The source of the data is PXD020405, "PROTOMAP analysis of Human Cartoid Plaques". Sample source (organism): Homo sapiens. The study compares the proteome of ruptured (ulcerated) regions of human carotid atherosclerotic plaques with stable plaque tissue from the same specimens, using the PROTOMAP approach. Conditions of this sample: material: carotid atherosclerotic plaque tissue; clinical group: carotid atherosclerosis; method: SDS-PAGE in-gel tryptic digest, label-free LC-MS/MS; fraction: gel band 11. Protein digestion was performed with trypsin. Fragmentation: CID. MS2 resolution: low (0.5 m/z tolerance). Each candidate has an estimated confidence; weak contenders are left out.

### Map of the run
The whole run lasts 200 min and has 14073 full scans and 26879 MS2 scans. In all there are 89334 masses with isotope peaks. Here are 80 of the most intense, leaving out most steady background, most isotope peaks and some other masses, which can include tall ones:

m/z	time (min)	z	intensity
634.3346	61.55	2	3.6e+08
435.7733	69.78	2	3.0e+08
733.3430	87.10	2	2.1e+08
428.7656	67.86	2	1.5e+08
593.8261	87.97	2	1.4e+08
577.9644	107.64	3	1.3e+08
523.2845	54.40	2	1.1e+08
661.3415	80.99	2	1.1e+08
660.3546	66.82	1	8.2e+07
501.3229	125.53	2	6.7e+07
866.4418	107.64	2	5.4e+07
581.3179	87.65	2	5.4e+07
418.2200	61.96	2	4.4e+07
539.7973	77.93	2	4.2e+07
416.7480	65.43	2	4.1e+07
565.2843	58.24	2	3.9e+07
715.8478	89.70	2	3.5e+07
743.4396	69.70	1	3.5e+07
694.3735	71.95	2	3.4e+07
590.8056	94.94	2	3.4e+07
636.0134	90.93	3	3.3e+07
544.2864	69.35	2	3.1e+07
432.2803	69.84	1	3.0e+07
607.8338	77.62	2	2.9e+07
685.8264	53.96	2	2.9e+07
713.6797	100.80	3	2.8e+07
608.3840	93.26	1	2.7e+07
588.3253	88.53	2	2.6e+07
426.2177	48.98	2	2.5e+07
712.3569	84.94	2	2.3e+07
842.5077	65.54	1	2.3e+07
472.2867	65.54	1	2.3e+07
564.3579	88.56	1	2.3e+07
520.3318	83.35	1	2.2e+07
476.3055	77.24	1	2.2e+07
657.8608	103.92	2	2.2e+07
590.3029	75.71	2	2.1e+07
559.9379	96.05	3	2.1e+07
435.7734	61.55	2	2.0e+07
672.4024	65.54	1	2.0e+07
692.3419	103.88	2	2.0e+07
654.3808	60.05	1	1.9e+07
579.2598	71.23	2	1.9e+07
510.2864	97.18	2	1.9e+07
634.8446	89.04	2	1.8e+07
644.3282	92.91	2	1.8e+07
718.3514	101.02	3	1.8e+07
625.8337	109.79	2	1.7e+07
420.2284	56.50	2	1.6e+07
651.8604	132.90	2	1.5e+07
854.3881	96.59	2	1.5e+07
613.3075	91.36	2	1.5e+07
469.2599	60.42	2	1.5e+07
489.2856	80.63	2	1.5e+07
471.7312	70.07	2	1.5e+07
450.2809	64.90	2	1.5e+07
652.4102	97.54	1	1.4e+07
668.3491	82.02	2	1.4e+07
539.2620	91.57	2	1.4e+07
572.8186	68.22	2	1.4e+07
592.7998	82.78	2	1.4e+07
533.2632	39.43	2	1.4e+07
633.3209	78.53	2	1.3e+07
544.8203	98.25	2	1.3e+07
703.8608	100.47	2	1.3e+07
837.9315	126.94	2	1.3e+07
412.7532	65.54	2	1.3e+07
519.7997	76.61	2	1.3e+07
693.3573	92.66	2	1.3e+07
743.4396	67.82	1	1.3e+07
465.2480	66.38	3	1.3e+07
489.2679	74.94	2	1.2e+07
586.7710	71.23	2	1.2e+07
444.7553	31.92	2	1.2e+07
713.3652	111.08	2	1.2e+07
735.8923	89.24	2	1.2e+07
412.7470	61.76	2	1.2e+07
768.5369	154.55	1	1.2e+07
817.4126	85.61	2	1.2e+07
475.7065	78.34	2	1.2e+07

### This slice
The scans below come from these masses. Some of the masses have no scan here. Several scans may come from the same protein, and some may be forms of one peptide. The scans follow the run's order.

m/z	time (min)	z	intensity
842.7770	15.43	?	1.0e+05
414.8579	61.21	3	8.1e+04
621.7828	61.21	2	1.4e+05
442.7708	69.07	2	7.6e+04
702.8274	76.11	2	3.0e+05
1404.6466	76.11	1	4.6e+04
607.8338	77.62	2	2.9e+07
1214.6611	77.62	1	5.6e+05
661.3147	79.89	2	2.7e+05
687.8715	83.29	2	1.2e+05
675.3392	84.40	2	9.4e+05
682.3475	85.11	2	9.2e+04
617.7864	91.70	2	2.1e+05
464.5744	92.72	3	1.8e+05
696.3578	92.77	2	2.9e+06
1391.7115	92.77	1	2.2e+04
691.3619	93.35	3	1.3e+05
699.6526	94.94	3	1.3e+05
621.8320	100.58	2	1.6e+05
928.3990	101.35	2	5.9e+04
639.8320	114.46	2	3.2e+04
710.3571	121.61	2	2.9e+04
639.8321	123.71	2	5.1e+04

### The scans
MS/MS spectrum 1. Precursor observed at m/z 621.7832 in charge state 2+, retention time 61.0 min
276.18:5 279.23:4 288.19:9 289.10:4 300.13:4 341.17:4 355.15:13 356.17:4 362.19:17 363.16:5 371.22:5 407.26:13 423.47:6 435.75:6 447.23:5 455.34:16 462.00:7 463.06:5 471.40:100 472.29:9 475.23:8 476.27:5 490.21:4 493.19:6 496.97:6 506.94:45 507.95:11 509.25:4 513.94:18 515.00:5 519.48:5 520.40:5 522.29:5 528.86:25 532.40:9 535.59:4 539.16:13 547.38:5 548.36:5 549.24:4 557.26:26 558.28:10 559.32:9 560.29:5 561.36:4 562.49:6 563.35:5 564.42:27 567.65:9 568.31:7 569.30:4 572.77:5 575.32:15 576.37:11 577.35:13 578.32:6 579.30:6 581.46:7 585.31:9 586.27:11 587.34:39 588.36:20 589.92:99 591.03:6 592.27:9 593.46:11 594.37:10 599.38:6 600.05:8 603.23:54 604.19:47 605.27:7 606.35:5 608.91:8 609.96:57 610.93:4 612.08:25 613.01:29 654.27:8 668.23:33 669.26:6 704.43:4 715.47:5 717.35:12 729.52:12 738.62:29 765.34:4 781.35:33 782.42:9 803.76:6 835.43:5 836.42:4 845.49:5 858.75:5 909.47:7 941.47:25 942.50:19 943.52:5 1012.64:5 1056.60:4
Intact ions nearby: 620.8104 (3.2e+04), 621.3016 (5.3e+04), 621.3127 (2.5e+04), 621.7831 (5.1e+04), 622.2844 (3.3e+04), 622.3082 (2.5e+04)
Sequences that fit:
* DAFKIEC(cam)M(ox)GR (prob. 99%)
Protein: Filamin-binding LIM protein 1 (FBLIM1, Q8WUP2)
Ions assigned:
362.19  y3-17
363.16  y3-17 13C
455.34  y7^2
528.86  y8^2
539.16  y4
557.26  b5-18
564.42  y9^2
575.32  b5
613.01  precursor-18^2
668.23  y5
669.26  y5 13C
704.43  b6
781.35  y6
782.42  y6 13C
909.47  y7
1056.60  y8

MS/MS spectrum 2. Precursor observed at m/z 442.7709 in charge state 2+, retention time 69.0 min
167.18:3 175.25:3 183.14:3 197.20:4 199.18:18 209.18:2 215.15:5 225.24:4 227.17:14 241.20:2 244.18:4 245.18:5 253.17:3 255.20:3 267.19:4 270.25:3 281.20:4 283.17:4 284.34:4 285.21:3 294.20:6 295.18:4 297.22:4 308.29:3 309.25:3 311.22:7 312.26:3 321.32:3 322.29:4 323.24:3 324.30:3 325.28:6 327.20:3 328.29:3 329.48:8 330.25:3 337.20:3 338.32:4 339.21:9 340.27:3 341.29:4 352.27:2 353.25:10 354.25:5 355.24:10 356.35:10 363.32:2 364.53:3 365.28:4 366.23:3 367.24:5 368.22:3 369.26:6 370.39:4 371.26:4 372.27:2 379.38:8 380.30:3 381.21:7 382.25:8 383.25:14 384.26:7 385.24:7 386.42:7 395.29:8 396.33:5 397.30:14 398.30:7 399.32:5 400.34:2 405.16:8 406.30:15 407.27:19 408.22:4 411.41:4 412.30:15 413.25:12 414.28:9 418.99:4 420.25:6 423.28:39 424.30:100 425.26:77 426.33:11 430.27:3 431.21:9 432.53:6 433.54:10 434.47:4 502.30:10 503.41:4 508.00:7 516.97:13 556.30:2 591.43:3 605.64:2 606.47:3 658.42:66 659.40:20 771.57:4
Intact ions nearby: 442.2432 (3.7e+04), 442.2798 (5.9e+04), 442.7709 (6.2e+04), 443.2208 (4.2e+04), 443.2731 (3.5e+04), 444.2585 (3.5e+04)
Sequences that fit:
* LLGVAHFK (prob. 99%)
Protein: Pigment epithelium-derived factor (SERPINF1, P36955)
Ions assigned:
199.18  a2
209.18  b2-18
227.17  b2
294.20  y2
355.24  a4
365.28  b4-18
383.25  b4
431.21  y3
502.30  y4
503.41  y4 13C
591.43  b6
658.42  y6
659.40  y6 13C

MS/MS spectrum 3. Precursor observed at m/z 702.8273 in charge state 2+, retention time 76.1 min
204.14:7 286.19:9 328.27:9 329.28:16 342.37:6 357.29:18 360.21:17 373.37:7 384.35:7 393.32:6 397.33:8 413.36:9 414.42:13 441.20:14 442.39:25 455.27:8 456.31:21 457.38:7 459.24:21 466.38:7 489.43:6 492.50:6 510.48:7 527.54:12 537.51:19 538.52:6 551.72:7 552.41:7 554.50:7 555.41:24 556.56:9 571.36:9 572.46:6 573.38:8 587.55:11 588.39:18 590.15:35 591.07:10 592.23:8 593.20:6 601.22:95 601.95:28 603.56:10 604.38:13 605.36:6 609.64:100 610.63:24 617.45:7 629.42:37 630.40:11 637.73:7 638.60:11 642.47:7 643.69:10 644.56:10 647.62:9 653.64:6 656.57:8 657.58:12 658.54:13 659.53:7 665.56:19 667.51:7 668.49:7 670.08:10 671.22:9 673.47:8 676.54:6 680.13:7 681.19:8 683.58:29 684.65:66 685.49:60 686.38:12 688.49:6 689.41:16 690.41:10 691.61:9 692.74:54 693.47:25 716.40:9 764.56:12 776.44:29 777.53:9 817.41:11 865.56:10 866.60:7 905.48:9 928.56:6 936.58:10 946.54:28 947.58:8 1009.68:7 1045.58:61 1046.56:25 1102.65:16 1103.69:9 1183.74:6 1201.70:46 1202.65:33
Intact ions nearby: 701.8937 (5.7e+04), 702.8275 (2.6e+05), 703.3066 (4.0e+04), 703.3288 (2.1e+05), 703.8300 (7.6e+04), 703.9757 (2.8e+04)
Sequences that fit:
* QEELESTEVGVQG (prob. 99%)
Protein: EH domain-containing protein 2 (EHD2, Q9NZN4)
Ions assigned:
204.14  y2
286.19  y3-17
342.37  y4-18
360.21  y4
459.24  y5
571.36  y6-17
588.39  y6
629.42  b5
630.40  b5 13C
688.49  a6
689.41  y7
716.40  b6
776.44  y8
777.53  y8 13C
817.41  b7
905.48  y9
928.56  b8-18
946.54  b8
947.58  b8 13C
1045.58  b9
1046.56  b9 13C
1102.65  b10
1103.69  b10 13C
1183.74  b11-18
1201.70  b11
1202.65  b11 13C

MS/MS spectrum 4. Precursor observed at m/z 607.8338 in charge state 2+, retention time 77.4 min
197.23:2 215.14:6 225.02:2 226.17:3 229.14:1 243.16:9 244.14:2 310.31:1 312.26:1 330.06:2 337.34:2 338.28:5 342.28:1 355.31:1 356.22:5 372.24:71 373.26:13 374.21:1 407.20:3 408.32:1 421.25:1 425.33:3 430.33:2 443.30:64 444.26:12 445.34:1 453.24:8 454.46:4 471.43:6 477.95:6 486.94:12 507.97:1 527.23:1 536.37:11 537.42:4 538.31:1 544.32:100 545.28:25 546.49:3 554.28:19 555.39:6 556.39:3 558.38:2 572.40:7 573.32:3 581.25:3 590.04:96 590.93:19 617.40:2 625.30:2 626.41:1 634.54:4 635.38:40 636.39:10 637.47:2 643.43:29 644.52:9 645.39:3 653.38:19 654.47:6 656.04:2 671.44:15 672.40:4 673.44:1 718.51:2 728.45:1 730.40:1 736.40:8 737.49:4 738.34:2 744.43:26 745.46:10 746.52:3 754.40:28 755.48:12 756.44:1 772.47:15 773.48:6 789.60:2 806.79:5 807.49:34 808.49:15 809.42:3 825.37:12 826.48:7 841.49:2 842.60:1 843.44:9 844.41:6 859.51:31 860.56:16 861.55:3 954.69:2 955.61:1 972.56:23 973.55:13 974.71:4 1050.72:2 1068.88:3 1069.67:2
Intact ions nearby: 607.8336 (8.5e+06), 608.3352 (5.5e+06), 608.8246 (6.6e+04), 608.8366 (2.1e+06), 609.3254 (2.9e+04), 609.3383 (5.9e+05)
Sequences that fit:
* ELLDTVTAPQK (prob. 99%)
Protein: Pigment epithelium-derived factor (SERPINF1, P36955)
Ions assigned:
215.14  a2
226.17  b2-17
243.16  b2
338.28  b3-18
356.22  b3
372.24  y3
373.26  y3 13C
425.33  y4-18
443.30  y4
444.26  y4 13C
453.24  b4-18
486.94  y9^2
544.32  y5
545.28  y5 13C
554.28  b5-18
555.39  b5-18 13C
572.40  b5
573.32  b5 13C
643.43  y6
644.52  y6 13C
653.38  b6-18
654.47  b6-18 13C
671.44  b6
672.40  b6 13C
744.43  y7
745.46  y7 13C
754.40  b7-18
755.48  b7-18 13C
772.47  b7
773.48  b7 13C
843.44  b8
844.41  b8 13C
859.51  y8
860.56  y8 13C
972.56  y9
973.55  y9 13C

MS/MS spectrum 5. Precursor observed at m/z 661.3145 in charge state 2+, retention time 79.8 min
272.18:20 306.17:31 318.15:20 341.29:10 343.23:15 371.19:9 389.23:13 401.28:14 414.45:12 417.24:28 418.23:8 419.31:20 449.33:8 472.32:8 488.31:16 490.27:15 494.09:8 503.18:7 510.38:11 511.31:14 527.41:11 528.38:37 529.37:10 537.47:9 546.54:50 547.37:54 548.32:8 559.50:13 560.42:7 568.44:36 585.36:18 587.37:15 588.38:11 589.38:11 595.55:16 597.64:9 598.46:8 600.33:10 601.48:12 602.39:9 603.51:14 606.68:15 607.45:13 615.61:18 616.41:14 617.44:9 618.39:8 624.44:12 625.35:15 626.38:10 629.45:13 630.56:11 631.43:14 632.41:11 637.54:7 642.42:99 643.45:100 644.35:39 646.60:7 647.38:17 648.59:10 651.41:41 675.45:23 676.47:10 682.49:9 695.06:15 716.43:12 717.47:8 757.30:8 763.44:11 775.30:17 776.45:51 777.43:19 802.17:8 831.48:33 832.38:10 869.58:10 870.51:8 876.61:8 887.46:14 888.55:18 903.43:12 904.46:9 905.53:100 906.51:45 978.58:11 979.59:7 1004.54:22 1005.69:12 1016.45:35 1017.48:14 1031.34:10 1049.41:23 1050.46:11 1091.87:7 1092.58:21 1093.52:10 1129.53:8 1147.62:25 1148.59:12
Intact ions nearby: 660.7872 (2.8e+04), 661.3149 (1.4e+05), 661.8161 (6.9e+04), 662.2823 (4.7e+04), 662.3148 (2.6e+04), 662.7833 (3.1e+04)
Sequences that fit:
* ADMVETQQLMR (prob. 99%)
Protein: EH domain-containing protein 2 (EHD2, Q9NZN4)
Ions assigned:
306.17  y2
318.15  b3
389.23  a4
401.28  y3-18
417.24  b4
418.23  b4 13C
419.31  y3
547.37  y4
548.32  y4 13C
568.44  y9^2
647.38  b6
675.45  y5
676.47  y5 13C
757.30  b7-18
775.30  b7
776.45  y6
777.43  y6 13C
887.46  y7-18
903.43  b8
905.53  y7
906.51  y7 13C
1004.54  y8
1005.69  y8 13C
1016.45  b9
1017.48  b9 13C
1129.53  b10-18
1147.62  b10
1148.59  b10 13C

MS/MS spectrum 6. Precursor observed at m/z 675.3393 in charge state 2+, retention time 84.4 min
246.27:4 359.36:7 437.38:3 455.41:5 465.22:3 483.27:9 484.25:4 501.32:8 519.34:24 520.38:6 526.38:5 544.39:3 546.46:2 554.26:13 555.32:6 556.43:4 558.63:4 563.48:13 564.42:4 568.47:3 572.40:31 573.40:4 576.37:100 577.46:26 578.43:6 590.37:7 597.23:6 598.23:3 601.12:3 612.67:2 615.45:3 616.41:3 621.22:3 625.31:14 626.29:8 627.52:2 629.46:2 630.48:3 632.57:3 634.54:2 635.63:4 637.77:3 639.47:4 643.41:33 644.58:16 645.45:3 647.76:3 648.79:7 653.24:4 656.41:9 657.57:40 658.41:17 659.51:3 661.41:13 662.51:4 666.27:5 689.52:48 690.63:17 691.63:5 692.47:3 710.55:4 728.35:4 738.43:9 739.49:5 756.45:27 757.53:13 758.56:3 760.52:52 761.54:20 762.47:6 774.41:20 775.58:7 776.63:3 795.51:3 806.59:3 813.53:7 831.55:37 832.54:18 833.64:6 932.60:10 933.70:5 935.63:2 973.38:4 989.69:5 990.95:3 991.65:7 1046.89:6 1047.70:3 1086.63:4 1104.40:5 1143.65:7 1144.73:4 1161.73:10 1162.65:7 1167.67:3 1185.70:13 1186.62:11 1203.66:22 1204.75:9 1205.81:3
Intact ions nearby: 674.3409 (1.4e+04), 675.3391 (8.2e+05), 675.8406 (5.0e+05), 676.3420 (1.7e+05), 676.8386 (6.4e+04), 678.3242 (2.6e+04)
Sequences that fit:
* EHVDRHGC(cam)IVK (prob. 80%)
* EHVRDHGC(cam)IVK (prob. 5%)
Protein: Potassium voltage-gated channel subfamily KQT member 2 (KCNQ2, O43526), if the peptide is right
Ions assigned (first sequence):
246.27  y2
359.36  y3
501.32  y4-18
519.34  y4
520.38  y4 13C
576.37  y5
577.46  y5 13C
756.45  b6-18
757.53  b6-18 13C
774.41  b6
775.58  b6 13C
831.55  b7
832.54  b7 13C
973.38  b8-18
1185.70  b10-18
1203.66  b10
1204.75  b10 13C

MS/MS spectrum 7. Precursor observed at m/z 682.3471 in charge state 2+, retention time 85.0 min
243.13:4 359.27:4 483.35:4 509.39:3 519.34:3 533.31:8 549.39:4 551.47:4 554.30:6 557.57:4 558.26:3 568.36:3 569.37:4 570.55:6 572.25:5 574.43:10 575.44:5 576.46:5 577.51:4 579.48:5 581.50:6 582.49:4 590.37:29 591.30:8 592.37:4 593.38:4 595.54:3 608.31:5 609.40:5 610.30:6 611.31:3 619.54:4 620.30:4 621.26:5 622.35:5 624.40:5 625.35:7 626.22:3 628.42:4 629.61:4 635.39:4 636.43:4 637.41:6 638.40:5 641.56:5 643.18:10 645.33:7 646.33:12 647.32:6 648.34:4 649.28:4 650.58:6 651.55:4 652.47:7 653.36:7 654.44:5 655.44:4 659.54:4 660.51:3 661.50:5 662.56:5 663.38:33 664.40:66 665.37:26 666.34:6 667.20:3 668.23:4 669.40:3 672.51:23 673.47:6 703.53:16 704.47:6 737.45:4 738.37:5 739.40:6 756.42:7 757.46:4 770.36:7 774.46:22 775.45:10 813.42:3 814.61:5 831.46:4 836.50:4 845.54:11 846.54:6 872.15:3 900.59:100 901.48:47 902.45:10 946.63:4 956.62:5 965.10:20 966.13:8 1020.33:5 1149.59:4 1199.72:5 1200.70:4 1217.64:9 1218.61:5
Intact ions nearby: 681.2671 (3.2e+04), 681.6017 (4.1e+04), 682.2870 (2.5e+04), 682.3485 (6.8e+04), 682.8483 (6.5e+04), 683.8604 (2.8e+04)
Sequences that fit:
* EHVDRHGC(pam)IVK (prob. 40%)
Protein: Potassium voltage-gated channel subfamily KQT member 2 (KCNQ2, O43526), if the peptide is right
Ions assigned:
359.27  y3
533.31  y4
590.37  y5
591.30  y5 13C
620.30  b5-17
637.41  b5
756.42  b6-18
774.46  b6
775.45  b6 13C
813.42  b7-18
831.46  b7
1217.64  b10
1218.61  b10 13C

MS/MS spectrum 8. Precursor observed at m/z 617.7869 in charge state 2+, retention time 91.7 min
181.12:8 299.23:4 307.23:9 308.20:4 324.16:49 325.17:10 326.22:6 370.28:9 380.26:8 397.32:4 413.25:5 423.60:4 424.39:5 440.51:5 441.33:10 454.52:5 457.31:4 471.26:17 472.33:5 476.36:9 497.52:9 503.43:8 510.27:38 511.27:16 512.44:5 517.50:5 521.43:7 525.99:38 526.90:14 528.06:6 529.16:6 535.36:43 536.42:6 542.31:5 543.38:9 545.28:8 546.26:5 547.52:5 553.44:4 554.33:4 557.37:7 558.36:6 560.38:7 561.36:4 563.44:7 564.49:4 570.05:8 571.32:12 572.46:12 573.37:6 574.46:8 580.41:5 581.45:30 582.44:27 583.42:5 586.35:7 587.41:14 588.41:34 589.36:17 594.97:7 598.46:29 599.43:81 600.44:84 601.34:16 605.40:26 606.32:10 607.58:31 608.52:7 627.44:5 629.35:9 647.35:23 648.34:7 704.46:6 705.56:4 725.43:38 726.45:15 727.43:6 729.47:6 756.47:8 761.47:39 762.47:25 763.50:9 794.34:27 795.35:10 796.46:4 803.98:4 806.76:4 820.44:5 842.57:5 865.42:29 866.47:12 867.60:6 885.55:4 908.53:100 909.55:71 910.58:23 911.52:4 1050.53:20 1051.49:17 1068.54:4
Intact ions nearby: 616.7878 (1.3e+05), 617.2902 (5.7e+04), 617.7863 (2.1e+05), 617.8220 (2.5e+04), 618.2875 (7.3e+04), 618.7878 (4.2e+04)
Sequences that fit:
* ALGQAFHPSC(cam)F (prob. 99%)
Protein: Filamin-binding LIM protein 1 (FBLIM1, Q8WUP2)
Ions assigned:
324.16  y5^2
326.22  y2
370.28  b4
413.25  y3
441.33  b5
497.52  y8^2
510.27  y4
511.27  y4 13C
525.99  y9^2
535.36  b10^2
560.38  a6
571.32  b6-17
588.41  b6
589.36  b6 13C
629.35  y5-18
647.35  y5
648.34  y5 13C
725.43  b7
726.45  b7 13C
794.34  y6
795.35  y6 13C
865.42  y7
866.47  y7 13C
1050.53  y9
1051.49  y9 13C

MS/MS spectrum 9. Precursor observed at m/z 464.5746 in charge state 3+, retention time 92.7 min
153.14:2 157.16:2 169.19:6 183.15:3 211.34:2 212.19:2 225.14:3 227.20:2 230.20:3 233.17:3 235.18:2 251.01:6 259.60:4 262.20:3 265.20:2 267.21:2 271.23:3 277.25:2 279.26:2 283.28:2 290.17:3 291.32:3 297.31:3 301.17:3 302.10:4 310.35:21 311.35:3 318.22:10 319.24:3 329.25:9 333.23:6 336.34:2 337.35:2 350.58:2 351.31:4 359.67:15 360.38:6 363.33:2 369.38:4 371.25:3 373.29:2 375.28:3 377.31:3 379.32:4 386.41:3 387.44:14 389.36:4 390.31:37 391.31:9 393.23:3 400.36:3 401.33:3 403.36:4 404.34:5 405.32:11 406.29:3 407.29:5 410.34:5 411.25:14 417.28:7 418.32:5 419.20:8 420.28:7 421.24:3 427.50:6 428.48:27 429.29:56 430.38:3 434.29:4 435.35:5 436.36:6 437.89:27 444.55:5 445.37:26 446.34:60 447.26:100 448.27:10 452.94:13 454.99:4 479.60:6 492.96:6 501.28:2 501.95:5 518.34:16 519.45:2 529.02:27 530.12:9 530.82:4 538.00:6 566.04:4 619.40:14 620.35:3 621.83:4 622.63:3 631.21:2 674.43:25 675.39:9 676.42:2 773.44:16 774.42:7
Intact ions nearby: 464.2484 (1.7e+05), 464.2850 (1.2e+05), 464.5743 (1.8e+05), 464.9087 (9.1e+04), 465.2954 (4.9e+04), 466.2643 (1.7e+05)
Sequences that fit:
* MWVTGVVTQGASR (prob. 99%)
Protein: Lactadherin (MFGE8, Q08431)
Ions assigned:
262.20  y2
290.17  a2
310.35  y6^2
318.22  b2
333.23  y3
359.67  y7^2
387.44  b7^2
390.31  y4
391.31  y4 13C
417.28  b3
437.89  y9^2 or b8^2
518.34  y5 or b4
529.02  y11-18^2
619.40  y6
620.35  y6 13C
674.43  b6
675.39  b6 13C
773.44  b7
774.42  b7 13C

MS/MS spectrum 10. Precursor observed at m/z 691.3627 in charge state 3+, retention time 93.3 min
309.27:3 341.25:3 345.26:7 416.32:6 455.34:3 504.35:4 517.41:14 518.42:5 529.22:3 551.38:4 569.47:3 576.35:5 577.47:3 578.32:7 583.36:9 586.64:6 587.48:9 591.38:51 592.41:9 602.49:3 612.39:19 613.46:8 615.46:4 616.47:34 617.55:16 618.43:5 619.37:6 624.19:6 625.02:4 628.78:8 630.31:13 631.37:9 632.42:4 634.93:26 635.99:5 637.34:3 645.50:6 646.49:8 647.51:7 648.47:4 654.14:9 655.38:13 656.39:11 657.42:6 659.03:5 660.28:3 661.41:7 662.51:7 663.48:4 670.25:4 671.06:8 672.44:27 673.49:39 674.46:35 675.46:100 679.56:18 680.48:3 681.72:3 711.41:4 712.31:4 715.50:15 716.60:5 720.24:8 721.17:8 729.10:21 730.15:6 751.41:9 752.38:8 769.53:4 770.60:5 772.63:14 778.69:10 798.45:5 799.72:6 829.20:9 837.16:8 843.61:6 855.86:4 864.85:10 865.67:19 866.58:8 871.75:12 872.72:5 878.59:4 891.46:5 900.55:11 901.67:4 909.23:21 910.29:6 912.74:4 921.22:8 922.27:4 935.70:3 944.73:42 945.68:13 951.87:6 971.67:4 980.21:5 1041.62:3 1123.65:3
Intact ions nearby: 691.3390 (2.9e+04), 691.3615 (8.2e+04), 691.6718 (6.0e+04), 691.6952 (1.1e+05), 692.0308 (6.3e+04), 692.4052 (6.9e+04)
Sequences that fit:
* GLC(cam)GSC(cam)NK(me)PIAGQVVTALGR (prob. 60%)
Protein: Transforming growth factor beta-1-induced transcript 1 protein (TGFB1I1, O43294), if the peptide is right
Ions assigned:
345.26  y3
416.32  y4
517.41  y5
518.42  y5 13C
591.38  y12^2
616.47  y6
617.55  y6 13C
634.93  y18^3
672.44  y19^3
679.56  b13^2
715.50  y7
716.60  y7 13C
729.10  b14^2
778.69  b15^2
829.20  b16^2
864.85  b17^2
871.75  y17^2
891.46  b8
900.55  y9
901.67  y9 13C
971.67  y10

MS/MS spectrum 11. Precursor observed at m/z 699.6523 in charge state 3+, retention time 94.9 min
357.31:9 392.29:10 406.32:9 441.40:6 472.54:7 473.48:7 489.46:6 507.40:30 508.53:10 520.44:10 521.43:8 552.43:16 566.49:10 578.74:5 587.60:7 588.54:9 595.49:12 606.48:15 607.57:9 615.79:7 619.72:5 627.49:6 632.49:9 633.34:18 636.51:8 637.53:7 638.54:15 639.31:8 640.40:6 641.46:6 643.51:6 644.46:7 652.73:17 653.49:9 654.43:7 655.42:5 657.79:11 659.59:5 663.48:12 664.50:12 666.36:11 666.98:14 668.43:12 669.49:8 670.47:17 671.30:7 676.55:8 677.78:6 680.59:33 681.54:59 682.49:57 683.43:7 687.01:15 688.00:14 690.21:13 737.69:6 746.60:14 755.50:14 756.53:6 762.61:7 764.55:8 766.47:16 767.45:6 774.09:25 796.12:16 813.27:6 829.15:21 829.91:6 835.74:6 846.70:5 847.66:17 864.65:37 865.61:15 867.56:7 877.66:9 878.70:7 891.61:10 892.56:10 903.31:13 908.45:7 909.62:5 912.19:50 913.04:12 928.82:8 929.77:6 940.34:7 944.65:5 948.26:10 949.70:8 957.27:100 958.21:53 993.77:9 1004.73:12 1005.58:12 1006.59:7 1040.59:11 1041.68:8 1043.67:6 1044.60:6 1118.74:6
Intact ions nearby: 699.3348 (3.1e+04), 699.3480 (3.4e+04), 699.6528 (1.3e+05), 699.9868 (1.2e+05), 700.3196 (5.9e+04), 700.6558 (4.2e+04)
Relative to scan 8, the neutral mass is about 862.38 Da heavier. The peaks in common include scan 8's b5. Moved by the same mass, divided by the ion's charge: scan 8's y5^2 to 755.50 (y12^2 here), y9^2 to 957.27 (y16^2 here).
Sequences that fit:
* ALGQAFHPSC(pam)FTC(cam)VTC(cam)AR (prob. 70%)
Protein: Filamin-binding LIM protein 1 (FBLIM1, Q8WUP2), if the peptide is right
Ions assigned:
406.32  y3
441.40  b5
507.40  y4
508.53  y4 13C
588.54  b6 or y5-18
606.48  y5
638.54  y10^2 or y16^3
666.36  b12^2
687.01  y11^2
746.60  b13^2 or y12-18^2
755.50  y12^2
766.47  y6
767.45  y6 13C
796.12  b14^2
829.15  y13^2
846.70  b15^2
864.65  y14^2
867.56  y7
957.27  y16^2

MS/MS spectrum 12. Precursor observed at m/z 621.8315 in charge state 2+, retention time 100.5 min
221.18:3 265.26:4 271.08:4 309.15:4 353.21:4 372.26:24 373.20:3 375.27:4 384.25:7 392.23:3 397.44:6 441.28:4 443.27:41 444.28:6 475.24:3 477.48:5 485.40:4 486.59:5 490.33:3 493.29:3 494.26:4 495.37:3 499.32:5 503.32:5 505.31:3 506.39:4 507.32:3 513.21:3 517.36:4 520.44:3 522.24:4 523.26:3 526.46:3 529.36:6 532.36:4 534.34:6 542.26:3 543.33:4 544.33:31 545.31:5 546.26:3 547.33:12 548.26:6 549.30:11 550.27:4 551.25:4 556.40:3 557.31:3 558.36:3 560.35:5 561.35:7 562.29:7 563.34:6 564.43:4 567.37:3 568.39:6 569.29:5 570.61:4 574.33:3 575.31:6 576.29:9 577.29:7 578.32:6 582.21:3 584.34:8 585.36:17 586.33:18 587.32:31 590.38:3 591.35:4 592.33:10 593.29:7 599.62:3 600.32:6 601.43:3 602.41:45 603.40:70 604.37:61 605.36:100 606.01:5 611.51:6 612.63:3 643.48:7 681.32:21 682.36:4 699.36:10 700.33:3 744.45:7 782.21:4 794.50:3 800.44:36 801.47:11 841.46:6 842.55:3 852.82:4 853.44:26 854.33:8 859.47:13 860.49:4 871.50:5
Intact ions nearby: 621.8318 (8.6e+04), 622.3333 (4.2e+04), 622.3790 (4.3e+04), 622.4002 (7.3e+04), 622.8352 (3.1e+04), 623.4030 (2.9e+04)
Relative to scan 4, the neutral mass is about 28.00 Da heavier. The peaks in common include scan 4's y3, y4, y5, y6, y7 and y8. Moved by the same mass: scan 4's b2 to 271.08, b3 to 384.25, b5 to 600.32, b6 to 699.36, b7 to 800.44.
Sequences that fit:
* (fo)-ELLDTVTAPQK (prob. 80%)
Protein: Pigment epithelium-derived factor (SERPINF1, P36955), if the peptide is right
Ions assigned:
271.08  b2
372.26  y3
373.20  y3 13C
384.25  b3
443.27  y4
444.28  y4 13C
499.32  b4
544.33  y5
545.31  y5 13C
600.32  b5
601.43  b5 13C
643.48  y6
681.32  b6-18
682.36  b6-18 13C
699.36  b6
700.33  b6 13C
744.45  y7
800.44  b7
801.47  b7 13C
841.46  y8-18
853.44  b8-18
854.33  b8-18 13C
859.47  y8
860.49  y8 13C
871.50  b8

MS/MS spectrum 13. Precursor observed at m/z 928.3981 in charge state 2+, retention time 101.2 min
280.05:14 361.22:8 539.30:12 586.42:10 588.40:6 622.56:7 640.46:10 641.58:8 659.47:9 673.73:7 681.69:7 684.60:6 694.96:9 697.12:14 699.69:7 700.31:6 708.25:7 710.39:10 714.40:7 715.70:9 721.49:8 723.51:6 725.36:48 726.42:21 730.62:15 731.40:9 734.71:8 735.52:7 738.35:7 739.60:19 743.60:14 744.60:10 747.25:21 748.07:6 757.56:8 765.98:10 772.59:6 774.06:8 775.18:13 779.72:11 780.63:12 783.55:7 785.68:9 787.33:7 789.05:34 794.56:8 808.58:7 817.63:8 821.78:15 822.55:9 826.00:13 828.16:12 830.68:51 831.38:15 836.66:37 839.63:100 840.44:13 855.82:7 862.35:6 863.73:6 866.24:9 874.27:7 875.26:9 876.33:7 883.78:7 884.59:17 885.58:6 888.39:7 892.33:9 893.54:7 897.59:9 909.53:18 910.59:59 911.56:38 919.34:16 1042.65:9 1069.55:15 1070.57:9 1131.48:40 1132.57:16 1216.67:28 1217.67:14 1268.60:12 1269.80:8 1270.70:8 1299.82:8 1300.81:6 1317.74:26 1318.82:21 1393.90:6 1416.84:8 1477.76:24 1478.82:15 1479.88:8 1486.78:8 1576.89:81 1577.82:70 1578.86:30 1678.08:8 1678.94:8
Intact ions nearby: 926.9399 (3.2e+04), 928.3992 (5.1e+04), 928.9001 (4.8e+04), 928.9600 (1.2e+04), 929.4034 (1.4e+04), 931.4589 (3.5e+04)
Compared with scan 8, this peptide measures about 621.22 Da heavier. Shared peaks include scan 8's b6 and b7. Moved by the same mass, divided by the ion's charge: that scan's y4 to 1131.48 (y9 here), y5 to 1268.60 (y10 here), y7 to 1486.78 (y12 here), y9^2 to 836.66 (y14^2 here).
Sequences that fit:
* ALGQAFHPSC(cam)FTC(cam)VTC(cam) (prob. 99%)
Protein: Filamin-binding LIM protein 1 (FBLIM1, Q8WUP2)
Ions assigned:
280.05  y2
361.22  y3-18
539.30  y4
588.40  b6
640.46  y5
659.47  b12^2
725.36  b7
726.42  b7 13C
739.60  b13^2
787.33  y6
789.05  b14^2
794.56  a8
836.66  y14^2
839.63  b15^2
909.53  b9
919.34  precursor-18^2
1069.55  b10
1070.57  b10 13C
1131.48  y9
1132.57  y9 13C
1216.67  b11
1217.67  b11 13C
1268.60  y10
1269.80  y10 13C
1299.82  b12-18
1317.74  b12
1318.82  b12 13C
1477.76  b13
1478.82  b13 13C
1486.78  y12
1576.89  b14
1577.82  b14 13C

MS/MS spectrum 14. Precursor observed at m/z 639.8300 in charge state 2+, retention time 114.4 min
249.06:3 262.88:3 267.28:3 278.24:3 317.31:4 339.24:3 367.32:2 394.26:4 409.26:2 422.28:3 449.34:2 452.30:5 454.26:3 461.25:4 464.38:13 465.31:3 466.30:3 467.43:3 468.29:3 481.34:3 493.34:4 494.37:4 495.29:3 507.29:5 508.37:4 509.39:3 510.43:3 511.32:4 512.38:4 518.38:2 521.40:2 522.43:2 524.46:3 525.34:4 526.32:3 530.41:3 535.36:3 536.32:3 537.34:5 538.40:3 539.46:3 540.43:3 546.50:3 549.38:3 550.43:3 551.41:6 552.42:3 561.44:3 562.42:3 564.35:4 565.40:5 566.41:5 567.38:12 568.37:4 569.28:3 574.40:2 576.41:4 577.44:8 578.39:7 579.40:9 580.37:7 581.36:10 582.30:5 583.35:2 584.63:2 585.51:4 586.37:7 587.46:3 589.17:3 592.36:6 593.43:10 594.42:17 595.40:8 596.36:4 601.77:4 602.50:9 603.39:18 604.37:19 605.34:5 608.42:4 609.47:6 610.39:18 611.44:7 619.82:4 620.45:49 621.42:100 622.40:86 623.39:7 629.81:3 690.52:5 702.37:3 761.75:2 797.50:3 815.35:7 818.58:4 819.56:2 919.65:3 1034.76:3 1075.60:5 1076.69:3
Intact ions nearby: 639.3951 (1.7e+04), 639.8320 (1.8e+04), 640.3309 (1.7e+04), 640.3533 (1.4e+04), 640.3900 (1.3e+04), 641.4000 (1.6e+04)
Sequences that fit:
* (fo)-DTDTGALLFIGK (prob. 40%)
Protein: Pigment epithelium-derived factor (SERPINF1, P36955), if the peptide is right
Ions assigned:
317.31  y3
461.25  b4
464.38  y4
465.31  y4 13C
577.44  y5
589.17  b6
690.52  y6
702.37  b7
797.50  b8-18
815.35  b8
818.58  y8
819.56  y8 13C
919.65  y9
1075.60  b10
1076.69  b10 13C

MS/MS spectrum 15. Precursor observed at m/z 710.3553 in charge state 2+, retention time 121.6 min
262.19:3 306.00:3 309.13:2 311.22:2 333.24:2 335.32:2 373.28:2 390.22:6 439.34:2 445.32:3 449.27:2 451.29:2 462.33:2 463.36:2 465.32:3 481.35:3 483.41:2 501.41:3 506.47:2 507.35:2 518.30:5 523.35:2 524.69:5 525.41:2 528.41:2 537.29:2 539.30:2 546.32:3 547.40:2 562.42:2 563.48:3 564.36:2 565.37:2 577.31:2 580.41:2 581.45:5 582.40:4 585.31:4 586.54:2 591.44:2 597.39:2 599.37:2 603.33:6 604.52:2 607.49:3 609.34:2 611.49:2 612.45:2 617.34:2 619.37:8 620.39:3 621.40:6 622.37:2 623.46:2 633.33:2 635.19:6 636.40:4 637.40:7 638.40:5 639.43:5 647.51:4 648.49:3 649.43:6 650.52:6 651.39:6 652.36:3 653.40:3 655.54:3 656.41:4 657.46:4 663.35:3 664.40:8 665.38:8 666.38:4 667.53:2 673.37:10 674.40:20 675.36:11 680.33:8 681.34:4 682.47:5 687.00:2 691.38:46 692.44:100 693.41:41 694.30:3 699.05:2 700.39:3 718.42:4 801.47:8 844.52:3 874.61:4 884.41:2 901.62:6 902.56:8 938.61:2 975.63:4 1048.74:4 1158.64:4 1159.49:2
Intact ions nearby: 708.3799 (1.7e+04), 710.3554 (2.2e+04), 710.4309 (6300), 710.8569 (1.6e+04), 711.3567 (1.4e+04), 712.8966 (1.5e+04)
Sequences that fit:
* (fo)-MWVTGVVTQGASR (prob. 40%)
Protein: Lactadherin (MFGE8, Q08431), if the peptide is right
Ions assigned:
262.19  y2
333.24  y3
373.28  y4-17
390.22  y4
445.32  b3
546.32  b4
585.31  b5-18
603.33  b5
604.52  b5 13C
619.37  y6
620.39  y6 13C
674.40  a6
700.39  y7-18
718.42  y7
801.47  b7
884.41  b8-18
902.56  b8
975.63  y10
1158.64  b11
1159.49  b11 13C

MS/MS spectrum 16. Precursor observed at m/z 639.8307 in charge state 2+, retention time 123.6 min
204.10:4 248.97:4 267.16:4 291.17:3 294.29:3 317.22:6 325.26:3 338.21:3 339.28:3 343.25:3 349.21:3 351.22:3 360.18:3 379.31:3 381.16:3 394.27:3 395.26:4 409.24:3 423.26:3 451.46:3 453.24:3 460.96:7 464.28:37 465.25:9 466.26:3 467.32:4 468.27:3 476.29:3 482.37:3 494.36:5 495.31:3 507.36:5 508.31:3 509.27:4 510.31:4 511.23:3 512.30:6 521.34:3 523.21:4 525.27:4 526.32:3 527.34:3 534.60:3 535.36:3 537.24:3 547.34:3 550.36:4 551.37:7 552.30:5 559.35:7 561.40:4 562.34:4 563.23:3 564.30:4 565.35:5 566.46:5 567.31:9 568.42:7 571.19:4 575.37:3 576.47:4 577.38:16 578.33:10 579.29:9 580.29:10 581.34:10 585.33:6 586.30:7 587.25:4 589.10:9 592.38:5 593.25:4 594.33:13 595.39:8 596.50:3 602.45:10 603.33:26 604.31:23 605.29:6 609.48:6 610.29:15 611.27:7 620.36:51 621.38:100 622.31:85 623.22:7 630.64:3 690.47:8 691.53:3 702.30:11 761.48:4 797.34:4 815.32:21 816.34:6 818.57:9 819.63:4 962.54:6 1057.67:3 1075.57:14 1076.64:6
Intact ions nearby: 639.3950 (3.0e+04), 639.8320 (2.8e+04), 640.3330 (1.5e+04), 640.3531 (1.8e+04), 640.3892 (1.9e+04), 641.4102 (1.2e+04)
Sequences that fit:
* (fo)-DTDTGALLFIGK (prob. 90%)
Protein: Pigment epithelium-derived factor (SERPINF1, P36955)
Ions assigned:
204.10  y2
317.22  y3
360.18  b3
464.28  y4
465.25  y4 13C
571.19  b6-18
577.38  y5
589.10  b6
690.47  y6
691.53  y6 13C
702.30  b7
761.48  y7
797.34  b8-18
815.32  b8
816.34  b8 13C
818.57  y8
819.63  y8 13C
962.54  b9
1075.57  b10
1076.64  b10 13C

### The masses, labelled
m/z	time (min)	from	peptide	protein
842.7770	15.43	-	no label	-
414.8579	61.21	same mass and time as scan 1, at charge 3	DAFKIEC(cam)M(ox)GR	FBLIM1
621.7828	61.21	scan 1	DAFKIEC(cam)M(ox)GR	FBLIM1
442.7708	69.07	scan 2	LLGVAHFK	SERPINF1
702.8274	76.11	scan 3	QEELESTEVGVQG	EHD2
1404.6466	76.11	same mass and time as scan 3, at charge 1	QEELESTEVGVQG	EHD2
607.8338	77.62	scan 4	ELLDTVTAPQK	SERPINF1
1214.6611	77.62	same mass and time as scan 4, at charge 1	ELLDTVTAPQK	SERPINF1
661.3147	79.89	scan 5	ADMVETQQLMR	EHD2
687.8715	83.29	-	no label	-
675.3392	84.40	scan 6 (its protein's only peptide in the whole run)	EHVDRHGC(cam)IVK (uncertain)	KCNQ2, if the peptide is right (rests on one peptide)
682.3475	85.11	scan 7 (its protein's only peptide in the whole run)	EHVDRHGC(pam)IVK (only a guess)	KCNQ2, if the peptide is right (rests on one peptide)
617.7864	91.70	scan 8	ALGQAFHPSC(cam)F	FBLIM1
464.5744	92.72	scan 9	MWVTGVVTQGASR	MFGE8
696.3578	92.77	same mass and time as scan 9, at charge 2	MWVTGVVTQGASR	MFGE8
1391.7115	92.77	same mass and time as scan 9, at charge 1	MWVTGVVTQGASR	MFGE8
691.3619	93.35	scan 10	GLC(cam)GSC(cam)NK(me)PIAGQVVTALGR (uncertain)	TGFB1I1, if the peptide is right
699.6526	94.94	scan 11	ALGQAFHPSC(pam)FTC(cam)VTC(cam)AR (uncertain)	FBLIM1, if the peptide is right
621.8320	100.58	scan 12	(fo)-ELLDTVTAPQK (uncertain)	SERPINF1, if the peptide is right
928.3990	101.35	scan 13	ALGQAFHPSC(cam)FTC(cam)VTC(cam)	FBLIM1
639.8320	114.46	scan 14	(fo)-DTDTGALLFIGK (only a guess)	SERPINF1, if the peptide is right
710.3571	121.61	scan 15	(fo)-MWVTGVVTQGASR (only a guess)	MFGE8, if the peptide is right
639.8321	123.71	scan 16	(fo)-DTDTGALLFIGK	SERPINF1

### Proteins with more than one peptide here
- Scans 1, 8 and 13: 3 peptides of Filamin-binding LIM protein 1 (FBLIM1, Q8WUP2). These scans cover residues 257-272 and 317-326 of its 373 residues. Scan 11 may belong here too.
- Scans 2, 4 and 16: 3 peptides of Pigment epithelium-derived factor (SERPINF1, P36955). These scans cover residues 124-134, 207-214 and 400-411 of its 418 residues. Scans 12 and 14 may belong here too.
- Scans 3 and 5: 2 peptides of EH domain-containing protein 2 (EHD2, Q9NZN4). These scans cover residues 221-231 and 399-411 of its 543 residues.